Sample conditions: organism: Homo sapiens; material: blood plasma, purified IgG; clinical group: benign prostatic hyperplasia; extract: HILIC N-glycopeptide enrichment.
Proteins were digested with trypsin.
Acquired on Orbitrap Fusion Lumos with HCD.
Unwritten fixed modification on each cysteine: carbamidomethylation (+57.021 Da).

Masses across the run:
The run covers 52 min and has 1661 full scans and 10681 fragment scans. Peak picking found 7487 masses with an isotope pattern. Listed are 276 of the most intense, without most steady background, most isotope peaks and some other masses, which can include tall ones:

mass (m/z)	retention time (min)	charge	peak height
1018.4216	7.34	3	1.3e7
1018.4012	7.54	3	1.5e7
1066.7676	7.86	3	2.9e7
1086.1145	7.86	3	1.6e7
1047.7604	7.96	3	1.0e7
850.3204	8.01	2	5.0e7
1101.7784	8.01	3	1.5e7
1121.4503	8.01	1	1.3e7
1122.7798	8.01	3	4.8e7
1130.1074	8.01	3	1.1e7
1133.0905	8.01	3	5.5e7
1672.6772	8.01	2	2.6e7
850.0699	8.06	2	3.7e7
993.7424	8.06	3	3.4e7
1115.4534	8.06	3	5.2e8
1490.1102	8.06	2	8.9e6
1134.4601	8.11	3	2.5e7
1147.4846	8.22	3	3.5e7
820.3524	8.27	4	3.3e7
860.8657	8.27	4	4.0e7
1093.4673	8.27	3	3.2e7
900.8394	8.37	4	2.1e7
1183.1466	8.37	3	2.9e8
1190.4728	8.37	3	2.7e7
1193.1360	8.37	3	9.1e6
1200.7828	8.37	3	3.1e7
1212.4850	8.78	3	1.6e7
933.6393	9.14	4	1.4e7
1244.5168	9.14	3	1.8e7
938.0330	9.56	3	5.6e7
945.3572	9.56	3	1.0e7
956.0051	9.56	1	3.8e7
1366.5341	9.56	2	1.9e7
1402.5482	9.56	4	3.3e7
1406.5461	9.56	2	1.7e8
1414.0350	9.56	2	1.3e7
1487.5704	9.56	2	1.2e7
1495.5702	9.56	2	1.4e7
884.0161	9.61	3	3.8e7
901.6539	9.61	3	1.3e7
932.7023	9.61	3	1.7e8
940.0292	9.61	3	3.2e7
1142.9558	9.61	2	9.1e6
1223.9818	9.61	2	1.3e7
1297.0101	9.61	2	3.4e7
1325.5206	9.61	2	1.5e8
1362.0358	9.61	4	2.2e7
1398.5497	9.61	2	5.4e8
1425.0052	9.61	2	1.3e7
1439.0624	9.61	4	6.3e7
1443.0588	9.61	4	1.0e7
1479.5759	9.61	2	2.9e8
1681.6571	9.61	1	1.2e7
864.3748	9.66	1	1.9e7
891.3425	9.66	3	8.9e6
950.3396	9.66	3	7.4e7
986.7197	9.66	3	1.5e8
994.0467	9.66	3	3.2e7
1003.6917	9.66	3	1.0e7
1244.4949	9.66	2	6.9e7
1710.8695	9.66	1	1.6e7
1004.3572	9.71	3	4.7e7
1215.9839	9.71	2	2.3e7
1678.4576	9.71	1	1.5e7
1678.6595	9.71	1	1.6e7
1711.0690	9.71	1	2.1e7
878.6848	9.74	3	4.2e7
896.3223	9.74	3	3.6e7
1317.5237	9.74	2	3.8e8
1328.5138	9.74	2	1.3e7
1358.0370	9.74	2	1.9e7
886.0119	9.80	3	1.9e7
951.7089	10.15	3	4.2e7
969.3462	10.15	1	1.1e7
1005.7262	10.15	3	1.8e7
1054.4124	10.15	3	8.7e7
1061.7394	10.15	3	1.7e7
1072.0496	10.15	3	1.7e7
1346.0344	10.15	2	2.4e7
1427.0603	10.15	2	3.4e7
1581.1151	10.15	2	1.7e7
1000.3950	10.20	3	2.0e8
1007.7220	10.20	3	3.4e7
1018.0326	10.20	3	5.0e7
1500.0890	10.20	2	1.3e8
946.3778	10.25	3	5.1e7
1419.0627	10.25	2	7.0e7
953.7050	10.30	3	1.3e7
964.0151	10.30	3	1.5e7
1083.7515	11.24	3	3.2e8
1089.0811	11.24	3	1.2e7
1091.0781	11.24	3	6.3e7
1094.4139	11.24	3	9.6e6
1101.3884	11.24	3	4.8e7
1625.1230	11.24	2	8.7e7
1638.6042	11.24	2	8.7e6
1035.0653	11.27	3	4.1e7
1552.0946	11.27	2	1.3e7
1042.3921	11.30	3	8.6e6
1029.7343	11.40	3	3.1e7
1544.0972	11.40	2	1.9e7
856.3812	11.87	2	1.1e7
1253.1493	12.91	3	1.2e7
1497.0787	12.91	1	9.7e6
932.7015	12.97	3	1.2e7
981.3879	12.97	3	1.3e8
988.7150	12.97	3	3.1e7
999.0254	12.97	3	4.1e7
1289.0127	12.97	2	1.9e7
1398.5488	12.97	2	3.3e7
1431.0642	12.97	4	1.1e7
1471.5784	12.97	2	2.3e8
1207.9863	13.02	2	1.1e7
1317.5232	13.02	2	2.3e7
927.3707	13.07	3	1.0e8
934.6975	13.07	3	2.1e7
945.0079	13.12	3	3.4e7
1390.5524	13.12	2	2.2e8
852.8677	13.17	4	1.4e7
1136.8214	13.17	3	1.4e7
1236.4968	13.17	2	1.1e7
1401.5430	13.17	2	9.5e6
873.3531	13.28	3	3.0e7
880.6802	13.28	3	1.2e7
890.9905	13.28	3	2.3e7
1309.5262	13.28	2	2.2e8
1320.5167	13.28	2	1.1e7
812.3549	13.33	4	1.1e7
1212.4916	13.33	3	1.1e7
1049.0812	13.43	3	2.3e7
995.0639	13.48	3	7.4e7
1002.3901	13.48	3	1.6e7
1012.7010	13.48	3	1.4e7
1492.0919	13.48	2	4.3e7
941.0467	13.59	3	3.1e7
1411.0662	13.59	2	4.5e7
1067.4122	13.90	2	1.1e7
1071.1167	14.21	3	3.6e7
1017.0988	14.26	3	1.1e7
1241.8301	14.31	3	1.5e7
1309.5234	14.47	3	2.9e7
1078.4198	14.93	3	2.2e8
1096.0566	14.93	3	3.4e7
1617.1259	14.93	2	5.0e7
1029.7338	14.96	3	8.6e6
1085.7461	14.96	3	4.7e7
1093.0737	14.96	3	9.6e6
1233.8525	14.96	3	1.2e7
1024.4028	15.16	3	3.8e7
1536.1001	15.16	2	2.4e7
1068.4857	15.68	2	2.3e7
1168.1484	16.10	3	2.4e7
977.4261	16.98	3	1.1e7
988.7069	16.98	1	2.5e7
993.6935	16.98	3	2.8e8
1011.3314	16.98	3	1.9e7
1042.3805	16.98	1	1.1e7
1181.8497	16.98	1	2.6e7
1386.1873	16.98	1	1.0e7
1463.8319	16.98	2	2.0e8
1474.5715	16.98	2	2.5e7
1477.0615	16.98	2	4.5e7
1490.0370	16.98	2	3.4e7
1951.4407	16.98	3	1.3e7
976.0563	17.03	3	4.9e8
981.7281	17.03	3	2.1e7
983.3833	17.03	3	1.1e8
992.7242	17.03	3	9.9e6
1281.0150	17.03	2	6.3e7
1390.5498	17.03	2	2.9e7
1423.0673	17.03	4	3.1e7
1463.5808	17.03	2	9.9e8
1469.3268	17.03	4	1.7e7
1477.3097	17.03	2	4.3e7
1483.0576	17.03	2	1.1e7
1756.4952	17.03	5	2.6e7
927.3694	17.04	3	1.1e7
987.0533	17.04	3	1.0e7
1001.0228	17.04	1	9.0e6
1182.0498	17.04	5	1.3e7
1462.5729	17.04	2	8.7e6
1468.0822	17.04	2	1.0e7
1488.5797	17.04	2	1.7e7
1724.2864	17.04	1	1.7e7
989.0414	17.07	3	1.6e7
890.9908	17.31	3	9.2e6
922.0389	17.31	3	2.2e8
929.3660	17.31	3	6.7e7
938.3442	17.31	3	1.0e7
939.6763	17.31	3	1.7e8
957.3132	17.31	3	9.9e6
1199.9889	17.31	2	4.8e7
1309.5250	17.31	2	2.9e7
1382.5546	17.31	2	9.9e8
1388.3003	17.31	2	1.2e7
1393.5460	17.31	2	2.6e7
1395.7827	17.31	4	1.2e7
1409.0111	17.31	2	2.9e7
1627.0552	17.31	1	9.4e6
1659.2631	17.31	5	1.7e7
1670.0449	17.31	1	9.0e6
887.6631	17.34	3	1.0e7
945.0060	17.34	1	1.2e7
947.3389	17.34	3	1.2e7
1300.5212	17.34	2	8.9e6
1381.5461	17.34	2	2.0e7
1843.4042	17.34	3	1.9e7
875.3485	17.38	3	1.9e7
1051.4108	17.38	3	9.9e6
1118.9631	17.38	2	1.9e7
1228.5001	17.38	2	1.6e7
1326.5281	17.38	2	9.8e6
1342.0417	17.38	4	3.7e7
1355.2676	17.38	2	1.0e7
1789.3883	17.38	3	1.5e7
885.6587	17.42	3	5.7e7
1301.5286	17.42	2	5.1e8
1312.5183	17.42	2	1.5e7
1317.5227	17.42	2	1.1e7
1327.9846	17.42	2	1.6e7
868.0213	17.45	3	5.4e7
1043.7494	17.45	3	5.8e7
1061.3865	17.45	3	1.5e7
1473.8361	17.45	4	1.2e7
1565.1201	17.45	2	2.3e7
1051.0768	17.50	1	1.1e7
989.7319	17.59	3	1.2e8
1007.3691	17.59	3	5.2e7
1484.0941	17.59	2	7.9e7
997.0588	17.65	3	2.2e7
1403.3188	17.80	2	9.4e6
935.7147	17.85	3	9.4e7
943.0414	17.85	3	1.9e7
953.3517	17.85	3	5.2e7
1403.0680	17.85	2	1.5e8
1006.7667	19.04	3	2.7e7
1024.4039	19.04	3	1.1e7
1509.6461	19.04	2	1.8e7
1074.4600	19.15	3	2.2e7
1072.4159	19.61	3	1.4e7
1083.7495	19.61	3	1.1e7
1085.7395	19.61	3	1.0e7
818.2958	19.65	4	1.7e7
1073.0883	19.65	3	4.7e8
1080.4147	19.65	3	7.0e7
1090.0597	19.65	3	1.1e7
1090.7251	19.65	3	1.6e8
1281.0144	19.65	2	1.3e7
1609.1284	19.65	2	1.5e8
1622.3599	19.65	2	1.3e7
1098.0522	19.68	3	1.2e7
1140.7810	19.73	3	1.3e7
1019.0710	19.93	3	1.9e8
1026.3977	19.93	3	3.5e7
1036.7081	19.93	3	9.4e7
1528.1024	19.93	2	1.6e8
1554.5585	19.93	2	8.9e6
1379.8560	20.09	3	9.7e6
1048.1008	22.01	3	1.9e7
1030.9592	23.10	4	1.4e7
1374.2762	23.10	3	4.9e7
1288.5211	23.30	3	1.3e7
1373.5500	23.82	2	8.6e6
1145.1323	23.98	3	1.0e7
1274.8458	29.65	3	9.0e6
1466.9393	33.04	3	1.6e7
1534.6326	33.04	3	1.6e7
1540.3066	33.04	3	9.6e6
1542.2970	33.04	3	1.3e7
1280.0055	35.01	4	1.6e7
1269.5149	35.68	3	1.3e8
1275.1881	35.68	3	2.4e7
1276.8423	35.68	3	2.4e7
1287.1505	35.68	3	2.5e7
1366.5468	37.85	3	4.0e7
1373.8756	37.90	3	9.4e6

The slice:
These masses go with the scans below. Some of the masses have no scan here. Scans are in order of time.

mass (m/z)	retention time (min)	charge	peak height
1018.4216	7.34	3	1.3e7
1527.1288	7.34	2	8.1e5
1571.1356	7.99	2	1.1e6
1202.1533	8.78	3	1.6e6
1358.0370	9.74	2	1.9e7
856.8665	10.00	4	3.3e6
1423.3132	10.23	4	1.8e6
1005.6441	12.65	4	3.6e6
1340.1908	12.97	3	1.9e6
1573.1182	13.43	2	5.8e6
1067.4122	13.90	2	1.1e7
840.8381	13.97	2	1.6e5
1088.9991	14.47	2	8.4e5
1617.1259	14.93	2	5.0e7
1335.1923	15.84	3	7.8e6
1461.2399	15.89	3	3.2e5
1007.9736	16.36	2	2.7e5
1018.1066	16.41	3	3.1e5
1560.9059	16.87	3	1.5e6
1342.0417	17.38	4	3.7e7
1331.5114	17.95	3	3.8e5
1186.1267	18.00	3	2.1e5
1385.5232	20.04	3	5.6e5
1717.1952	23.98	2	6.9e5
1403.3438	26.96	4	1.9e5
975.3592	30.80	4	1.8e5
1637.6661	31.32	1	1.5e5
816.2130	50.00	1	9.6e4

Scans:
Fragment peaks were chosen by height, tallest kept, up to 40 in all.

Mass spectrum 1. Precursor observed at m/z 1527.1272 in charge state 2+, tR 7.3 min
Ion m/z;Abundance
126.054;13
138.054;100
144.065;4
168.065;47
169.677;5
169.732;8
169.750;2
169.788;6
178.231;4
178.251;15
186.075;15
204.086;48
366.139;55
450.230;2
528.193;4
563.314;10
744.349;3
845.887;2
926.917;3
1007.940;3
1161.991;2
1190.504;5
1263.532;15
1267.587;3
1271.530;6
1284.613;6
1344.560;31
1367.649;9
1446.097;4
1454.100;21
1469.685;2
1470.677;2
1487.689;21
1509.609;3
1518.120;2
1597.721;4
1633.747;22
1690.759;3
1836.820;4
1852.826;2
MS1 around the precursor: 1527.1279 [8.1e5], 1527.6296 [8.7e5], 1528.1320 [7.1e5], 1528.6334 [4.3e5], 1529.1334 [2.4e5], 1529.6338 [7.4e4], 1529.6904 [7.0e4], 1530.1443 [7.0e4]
Match: YKN(HexNAc4Hex5Fuc1)NSDISSTR - 90%
Assignments: y4 (450.230); y5 (563.314); HexNAc fragment oxonium (138.054); HexNAc fragment oxonium (144.065); HexNAc-2H2O oxonium (168.065); HexNAc-H2O oxonium (186.075); HexNAc oxonium (204.086); HexHexNAc oxonium (366.139); Hex2HexNAc oxonium (528.193); Y1++ (744.349); Y2++ (845.887); Y3++ (926.917); Y4++ (1007.940); Y0 (1284.613); Y1 (1487.689); Y1+Fuc (1633.747); Y2 (1690.759); Y2+Fuc (1836.820); Y3 (1852.826)

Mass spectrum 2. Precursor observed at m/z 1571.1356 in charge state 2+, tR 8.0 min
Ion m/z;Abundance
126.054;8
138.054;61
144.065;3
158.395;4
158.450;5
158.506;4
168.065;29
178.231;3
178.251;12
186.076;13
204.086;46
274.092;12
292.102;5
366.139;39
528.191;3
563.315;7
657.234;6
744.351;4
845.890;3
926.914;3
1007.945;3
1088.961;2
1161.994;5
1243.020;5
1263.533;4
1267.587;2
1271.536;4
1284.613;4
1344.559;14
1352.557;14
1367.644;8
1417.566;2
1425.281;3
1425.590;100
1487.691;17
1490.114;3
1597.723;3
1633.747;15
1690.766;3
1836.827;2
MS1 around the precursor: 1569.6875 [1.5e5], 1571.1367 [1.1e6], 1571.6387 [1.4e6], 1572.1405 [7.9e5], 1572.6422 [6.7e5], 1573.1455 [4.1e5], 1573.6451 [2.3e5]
Match: not identified

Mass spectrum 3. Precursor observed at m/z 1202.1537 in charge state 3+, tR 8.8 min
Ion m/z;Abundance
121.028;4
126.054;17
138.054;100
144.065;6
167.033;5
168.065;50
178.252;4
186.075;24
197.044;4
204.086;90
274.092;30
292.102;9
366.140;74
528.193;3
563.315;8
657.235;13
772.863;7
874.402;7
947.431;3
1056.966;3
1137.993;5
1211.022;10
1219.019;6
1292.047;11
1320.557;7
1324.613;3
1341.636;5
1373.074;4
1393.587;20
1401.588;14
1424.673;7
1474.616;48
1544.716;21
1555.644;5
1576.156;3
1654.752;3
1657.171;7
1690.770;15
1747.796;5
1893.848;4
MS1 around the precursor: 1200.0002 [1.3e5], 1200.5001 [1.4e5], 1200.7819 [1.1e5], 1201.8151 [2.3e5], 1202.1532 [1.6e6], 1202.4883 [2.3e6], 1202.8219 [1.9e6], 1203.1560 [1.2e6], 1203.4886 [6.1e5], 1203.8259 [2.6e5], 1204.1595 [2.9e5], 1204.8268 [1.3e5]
Match: no confident match

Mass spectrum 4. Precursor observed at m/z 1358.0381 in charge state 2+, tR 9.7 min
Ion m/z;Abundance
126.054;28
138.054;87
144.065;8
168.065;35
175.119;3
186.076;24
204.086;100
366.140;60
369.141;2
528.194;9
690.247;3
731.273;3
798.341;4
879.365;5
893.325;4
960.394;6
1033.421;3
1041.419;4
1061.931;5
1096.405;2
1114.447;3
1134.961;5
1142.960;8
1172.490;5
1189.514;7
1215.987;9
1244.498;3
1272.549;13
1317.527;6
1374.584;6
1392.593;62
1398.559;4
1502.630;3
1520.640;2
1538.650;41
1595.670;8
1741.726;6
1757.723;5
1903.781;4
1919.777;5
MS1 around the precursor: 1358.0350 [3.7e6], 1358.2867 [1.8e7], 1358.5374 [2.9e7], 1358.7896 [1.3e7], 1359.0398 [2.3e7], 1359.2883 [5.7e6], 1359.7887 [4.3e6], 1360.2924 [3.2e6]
Match: not identified

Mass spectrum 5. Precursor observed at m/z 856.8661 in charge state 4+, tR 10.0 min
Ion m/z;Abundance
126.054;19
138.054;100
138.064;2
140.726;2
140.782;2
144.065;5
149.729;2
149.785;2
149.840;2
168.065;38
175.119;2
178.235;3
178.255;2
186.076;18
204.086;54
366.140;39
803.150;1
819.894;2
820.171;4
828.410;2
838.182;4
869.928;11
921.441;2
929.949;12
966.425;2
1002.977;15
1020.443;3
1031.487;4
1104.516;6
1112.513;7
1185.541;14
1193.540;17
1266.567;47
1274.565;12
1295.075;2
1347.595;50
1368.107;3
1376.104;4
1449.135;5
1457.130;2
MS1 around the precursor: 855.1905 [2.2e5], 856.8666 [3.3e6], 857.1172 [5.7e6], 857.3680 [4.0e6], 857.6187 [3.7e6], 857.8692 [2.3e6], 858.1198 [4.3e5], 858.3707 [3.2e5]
Match: not identified

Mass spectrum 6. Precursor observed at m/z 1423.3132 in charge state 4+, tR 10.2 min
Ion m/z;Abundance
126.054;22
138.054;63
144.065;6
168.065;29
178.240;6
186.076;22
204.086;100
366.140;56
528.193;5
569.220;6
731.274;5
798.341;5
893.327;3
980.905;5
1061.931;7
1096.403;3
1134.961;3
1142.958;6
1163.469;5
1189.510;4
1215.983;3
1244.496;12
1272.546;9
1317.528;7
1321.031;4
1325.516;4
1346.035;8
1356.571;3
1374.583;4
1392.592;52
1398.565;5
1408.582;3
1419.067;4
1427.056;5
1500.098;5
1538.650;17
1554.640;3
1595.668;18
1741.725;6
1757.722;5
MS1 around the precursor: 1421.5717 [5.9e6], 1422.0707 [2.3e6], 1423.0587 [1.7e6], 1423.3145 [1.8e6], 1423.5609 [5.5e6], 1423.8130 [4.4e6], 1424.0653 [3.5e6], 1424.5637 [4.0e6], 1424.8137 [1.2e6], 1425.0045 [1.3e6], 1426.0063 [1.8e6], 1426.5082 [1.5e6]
Match: no reliable match

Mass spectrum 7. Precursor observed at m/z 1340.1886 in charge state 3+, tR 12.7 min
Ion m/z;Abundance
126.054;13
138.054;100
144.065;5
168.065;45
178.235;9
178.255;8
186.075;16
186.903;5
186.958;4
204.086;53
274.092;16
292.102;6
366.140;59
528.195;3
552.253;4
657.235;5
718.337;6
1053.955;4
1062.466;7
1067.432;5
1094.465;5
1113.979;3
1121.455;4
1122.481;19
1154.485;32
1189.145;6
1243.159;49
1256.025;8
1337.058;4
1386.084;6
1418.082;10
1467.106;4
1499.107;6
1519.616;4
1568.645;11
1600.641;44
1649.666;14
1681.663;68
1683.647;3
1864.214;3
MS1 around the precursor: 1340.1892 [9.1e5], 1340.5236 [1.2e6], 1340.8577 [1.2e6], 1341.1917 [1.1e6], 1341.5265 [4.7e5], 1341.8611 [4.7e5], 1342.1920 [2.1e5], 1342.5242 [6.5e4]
Match: no reliable match

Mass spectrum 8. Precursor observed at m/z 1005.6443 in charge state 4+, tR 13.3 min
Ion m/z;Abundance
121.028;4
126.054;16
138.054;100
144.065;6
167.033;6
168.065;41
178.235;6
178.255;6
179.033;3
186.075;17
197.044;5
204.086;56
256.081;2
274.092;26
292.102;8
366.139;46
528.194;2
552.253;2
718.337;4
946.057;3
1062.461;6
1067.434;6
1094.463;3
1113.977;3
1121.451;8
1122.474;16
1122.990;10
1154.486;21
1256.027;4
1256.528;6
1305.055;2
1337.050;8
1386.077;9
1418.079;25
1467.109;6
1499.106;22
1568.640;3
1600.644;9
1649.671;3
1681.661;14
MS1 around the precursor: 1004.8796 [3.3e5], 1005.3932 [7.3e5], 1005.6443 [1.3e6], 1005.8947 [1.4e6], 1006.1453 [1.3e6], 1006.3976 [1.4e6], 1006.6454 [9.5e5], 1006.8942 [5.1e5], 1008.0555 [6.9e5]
Match: unknown

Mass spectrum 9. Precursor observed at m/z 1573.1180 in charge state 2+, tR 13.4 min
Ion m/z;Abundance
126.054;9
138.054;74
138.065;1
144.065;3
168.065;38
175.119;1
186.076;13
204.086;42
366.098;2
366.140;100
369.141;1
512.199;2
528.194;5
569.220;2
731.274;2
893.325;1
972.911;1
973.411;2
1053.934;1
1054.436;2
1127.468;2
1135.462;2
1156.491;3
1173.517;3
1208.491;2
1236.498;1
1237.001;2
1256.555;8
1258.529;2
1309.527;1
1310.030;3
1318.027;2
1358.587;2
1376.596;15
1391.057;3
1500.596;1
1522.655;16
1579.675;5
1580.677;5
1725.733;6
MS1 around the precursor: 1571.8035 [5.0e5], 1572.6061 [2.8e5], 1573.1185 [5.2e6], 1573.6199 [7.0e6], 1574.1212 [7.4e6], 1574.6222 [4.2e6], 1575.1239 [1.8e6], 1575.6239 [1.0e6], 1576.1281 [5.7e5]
Match: unidentified

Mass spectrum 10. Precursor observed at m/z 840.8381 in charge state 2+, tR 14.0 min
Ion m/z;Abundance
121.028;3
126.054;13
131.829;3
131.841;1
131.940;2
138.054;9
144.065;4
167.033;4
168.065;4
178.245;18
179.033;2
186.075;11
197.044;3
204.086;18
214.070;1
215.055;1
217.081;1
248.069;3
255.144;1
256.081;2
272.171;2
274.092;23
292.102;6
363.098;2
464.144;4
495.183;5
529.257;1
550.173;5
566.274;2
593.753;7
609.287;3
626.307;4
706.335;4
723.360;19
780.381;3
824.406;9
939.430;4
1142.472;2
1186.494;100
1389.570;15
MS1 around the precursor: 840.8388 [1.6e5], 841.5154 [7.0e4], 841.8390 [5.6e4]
Match: SCDTPPPCPR + O-linked sugar of composition HexNAc1NeuAc1 (+494.175 Da) (site open) - 90%
Assignments: y2 (272.171); y4 (529.257); y5 (626.307); y6 (723.360); y7 (824.406); y8 (939.430); b2 (248.069); b3 (363.098); b4 (464.144); y2-NH3 (255.144); y5-NH3 (609.287); y6-NH3 (706.335); HexNAc fragment oxonium (138.054); HexNAc fragment oxonium (144.065); HexNAc-2H2O oxonium (168.065); HexNAc-H2O oxonium (186.075); HexNAc oxonium (204.086); NeuAc-H2O oxonium (274.092); NeuAc oxonium (292.102); Y0++ (593.753); Y0 (1186.494); Y1 (1389.570); int. DT (217.081)

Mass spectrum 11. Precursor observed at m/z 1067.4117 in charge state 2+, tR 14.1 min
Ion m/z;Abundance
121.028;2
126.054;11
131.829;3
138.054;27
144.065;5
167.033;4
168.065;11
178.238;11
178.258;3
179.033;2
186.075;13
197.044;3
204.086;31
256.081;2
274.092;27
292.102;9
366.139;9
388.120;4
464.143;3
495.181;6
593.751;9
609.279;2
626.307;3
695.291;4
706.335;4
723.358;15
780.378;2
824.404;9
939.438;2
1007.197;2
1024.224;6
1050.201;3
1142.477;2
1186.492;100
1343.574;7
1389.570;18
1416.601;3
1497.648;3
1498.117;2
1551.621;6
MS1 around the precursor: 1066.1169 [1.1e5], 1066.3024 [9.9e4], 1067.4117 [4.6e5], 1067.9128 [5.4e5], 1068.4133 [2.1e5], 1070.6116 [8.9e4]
Match: SCDTPPPCPR with O-linked sugar of composition HexNAc1Hex1NeuAc2 (+947.323 Da); the site is not settled - 90%
Assignments: y5 (626.307); y6 (723.358); y7 (824.404); y8 (939.438); b4 (464.143); y5-NH3 (609.279); y6-NH3 (706.335); HexNAc fragment oxonium (138.054); HexNAc fragment oxonium (144.065); HexNAc-2H2O oxonium (168.065); HexNAc-H2O oxonium (186.075); HexNAc oxonium (204.086); NeuAc-H2O oxonium (274.092); NeuAc oxonium (292.102); HexHexNAc oxonium (366.139); Y0++ (593.751); Y1++ (695.291); Y0 (1186.492); Y1 (1389.570)

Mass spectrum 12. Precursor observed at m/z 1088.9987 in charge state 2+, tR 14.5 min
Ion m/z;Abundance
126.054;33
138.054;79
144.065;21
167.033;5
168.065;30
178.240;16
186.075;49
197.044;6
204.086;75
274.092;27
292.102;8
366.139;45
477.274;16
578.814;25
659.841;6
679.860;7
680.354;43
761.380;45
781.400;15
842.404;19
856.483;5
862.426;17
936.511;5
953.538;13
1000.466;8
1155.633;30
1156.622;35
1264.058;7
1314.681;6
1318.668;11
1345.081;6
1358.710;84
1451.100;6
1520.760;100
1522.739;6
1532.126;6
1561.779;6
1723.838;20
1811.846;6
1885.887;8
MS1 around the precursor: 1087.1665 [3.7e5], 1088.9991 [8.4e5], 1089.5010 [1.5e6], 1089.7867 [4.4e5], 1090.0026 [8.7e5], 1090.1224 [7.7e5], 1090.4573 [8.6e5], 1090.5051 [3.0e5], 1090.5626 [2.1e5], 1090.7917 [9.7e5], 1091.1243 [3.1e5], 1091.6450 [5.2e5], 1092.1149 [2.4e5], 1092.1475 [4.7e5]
Match: not identified

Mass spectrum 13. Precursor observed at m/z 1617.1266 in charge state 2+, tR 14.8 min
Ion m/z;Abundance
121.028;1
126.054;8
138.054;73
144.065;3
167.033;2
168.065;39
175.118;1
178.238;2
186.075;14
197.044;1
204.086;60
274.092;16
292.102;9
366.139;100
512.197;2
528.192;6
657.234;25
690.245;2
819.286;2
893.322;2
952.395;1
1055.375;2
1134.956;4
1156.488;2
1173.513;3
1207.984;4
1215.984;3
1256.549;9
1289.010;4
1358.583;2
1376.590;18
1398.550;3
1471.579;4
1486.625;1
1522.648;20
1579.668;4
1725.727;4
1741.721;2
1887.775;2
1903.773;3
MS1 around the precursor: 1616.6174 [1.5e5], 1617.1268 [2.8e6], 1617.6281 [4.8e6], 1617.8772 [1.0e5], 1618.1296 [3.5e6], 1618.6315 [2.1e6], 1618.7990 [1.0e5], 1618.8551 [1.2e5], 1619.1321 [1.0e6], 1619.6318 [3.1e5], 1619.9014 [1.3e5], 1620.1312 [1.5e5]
Match: no confident match

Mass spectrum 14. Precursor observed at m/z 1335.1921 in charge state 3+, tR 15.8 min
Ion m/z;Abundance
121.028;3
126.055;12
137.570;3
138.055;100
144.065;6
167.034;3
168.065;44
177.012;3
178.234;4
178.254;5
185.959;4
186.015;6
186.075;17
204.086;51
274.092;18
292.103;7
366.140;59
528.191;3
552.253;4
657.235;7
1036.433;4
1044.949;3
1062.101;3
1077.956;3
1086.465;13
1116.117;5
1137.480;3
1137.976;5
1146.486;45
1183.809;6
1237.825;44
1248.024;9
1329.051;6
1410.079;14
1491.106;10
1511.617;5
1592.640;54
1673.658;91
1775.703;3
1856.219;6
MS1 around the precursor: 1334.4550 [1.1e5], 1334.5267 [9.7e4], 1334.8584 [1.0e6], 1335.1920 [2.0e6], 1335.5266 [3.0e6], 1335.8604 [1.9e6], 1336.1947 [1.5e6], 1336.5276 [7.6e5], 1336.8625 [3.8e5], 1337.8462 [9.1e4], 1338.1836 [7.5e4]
Match: unidentified

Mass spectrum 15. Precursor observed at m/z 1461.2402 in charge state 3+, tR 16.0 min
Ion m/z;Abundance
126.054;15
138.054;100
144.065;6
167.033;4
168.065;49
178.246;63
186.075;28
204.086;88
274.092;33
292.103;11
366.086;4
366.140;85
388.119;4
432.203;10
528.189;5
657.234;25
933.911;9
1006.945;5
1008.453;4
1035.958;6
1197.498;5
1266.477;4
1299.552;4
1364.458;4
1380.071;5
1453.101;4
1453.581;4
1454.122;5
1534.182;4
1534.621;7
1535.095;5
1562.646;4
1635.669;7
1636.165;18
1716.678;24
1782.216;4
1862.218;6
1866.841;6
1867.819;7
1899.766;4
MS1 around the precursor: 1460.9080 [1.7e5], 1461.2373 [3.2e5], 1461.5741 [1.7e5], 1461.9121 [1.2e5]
Match: none found

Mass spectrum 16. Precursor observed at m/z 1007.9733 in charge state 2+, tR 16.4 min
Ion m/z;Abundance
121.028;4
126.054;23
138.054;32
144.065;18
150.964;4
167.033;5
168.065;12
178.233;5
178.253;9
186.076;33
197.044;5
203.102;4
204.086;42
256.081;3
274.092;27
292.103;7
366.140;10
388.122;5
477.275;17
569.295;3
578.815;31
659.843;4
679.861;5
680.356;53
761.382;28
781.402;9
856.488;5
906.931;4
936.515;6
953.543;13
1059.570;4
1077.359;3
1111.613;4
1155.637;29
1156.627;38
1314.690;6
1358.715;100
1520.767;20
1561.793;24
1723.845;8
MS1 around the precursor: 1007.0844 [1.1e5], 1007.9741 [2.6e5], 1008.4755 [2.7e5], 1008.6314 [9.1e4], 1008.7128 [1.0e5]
Match: no reliable match

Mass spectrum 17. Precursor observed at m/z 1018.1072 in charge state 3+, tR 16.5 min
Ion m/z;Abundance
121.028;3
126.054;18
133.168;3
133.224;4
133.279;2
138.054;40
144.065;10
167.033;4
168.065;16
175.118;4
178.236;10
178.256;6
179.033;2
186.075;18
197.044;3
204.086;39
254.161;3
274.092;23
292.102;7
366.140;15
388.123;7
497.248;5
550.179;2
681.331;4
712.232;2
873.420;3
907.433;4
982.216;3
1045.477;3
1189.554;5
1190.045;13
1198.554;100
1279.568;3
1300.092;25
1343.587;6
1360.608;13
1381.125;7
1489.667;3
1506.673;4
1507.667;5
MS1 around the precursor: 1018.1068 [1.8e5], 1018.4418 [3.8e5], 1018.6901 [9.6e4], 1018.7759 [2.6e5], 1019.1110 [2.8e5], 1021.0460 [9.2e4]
Match: no confident match

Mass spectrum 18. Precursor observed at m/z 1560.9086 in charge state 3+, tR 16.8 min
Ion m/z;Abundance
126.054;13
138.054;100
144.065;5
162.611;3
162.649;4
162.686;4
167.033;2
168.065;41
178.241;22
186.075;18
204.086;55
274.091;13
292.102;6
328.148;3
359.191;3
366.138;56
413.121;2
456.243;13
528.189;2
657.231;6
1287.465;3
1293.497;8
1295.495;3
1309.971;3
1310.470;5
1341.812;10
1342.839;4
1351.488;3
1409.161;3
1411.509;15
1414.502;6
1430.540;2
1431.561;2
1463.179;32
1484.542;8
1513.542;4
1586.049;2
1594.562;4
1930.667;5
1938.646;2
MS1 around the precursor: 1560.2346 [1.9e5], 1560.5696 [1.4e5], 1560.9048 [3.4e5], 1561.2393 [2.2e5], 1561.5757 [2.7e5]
Match: no peptide assigned

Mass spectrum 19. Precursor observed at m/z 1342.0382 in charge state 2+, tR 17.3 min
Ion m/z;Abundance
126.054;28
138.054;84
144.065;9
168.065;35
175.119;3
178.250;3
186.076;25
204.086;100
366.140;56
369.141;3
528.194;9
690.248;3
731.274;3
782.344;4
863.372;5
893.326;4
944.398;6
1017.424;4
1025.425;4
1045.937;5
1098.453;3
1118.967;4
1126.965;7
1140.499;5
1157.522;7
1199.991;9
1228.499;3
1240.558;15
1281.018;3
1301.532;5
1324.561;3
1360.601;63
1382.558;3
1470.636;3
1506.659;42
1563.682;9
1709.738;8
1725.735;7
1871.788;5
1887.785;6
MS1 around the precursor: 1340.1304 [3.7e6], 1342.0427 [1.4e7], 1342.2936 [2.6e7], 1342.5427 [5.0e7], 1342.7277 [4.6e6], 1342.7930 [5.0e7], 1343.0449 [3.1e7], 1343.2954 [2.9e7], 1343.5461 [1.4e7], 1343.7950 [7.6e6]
Match: unidentified

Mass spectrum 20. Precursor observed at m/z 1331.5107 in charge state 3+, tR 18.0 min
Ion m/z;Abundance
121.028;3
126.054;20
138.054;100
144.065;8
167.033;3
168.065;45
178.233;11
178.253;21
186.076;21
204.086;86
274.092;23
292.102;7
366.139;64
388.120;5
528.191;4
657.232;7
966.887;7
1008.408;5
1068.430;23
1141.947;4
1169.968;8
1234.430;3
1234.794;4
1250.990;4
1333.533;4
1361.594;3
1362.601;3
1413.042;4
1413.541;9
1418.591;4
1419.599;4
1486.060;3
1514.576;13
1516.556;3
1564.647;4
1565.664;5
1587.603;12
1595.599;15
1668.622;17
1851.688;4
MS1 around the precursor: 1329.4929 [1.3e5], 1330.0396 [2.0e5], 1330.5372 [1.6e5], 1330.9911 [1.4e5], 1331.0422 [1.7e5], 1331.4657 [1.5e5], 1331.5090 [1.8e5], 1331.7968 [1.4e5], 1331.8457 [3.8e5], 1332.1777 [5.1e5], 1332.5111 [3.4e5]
Match: none found

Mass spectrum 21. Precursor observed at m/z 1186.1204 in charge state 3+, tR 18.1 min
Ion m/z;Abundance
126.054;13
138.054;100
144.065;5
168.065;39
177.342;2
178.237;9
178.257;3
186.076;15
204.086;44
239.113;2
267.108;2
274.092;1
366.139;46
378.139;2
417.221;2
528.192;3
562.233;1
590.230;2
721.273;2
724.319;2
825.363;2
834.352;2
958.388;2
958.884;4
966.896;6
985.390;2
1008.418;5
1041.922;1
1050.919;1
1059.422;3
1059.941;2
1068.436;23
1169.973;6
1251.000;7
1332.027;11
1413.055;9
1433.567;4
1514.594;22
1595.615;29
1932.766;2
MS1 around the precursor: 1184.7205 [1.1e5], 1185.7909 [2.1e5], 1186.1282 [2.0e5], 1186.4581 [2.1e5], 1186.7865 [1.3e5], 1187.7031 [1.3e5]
Match: HEEGHMLNCTCFGQGR, glycosylated (about 1623 Da of glycan, composition uncertain), taking the precursor as the M+1 isotope peak - 90%
Assignments: y4 (417.221); y6 (724.319); y7 (825.363); y8 (985.390); b2 (267.108); b5 (590.230); b6 (721.273); b7 (834.352); b3-H2O (378.139); a2 (239.113); a5 (562.233); HexNAc fragment oxonium (138.054); HexNAc fragment oxonium (144.065); HexNAc-2H2O oxonium (168.065); HexNAc-H2O oxonium (186.076); HexNAc oxonium (204.086); HexHexNAc oxonium (366.139); Hex2HexNAc oxonium (528.192); Y0++ (966.896); Y1++ (1068.436); Y2++ (1169.973); Y3++ (1251.000); Y4++ (1332.027); Y5++ (1413.055); Y0 (1932.766)

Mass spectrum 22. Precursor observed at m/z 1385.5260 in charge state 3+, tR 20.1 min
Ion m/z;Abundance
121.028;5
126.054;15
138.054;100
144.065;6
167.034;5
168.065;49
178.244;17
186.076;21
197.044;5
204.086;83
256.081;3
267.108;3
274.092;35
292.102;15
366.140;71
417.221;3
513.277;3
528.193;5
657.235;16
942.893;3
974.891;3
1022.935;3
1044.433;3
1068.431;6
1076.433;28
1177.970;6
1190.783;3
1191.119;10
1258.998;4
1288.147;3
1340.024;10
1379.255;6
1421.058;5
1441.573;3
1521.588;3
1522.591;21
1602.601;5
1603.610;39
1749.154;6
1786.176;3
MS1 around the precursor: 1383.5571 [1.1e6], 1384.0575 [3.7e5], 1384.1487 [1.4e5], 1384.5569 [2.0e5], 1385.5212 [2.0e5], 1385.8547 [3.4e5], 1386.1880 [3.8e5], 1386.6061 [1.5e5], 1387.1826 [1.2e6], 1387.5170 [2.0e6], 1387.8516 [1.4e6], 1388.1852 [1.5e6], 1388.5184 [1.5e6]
Match: unknown

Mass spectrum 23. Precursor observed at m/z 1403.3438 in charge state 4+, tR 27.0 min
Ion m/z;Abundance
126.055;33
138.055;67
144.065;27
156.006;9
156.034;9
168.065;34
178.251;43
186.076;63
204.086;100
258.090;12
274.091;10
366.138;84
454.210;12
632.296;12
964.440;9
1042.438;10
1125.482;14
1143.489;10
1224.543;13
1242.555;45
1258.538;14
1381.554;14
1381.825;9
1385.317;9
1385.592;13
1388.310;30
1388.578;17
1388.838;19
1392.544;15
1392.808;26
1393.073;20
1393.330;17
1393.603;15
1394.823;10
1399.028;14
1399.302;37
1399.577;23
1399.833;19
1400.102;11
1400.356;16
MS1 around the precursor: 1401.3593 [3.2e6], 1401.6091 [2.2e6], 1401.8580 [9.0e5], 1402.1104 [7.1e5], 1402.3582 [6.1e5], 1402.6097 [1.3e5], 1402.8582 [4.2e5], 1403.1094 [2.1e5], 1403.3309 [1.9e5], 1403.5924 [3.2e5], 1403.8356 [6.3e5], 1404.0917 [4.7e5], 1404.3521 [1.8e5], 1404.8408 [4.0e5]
Match: no confident match

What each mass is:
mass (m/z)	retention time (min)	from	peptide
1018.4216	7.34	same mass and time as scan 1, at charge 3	YKN(HexNAc4Hex5Fuc1)NSDISSTR
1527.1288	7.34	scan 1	YKN(HexNAc4Hex5Fuc1)NSDISSTR
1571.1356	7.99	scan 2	unlabelled
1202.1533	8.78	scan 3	unlabelled
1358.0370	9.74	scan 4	unlabelled
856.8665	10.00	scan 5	unlabelled
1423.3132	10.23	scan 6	unlabelled
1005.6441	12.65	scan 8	unlabelled
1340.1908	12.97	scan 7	unlabelled
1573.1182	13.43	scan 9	unlabelled
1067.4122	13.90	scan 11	SCDTPPPCPR with O-linked sugar of composition HexNAc1Hex1NeuAc2 (+947.323 Da) (unlocalised)
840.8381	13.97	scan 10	SCDTPPPCPR + O-linked sugar of composition HexNAc1NeuAc1 (+494.175 Da) (site open)
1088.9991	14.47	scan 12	unlabelled
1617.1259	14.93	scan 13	unlabelled
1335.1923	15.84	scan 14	unlabelled
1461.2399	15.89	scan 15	unlabelled
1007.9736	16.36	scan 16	unlabelled
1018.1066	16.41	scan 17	unlabelled
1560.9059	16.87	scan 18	unlabelled
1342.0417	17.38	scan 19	unlabelled
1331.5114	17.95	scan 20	unlabelled
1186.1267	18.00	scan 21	HEEGHMLNCTCFGQGR carrying about 1623 Da of N-glycan of unsettled composition, taking the precursor as the M+1 isotope peak
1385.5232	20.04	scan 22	unlabelled
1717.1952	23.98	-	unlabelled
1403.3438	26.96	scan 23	unlabelled
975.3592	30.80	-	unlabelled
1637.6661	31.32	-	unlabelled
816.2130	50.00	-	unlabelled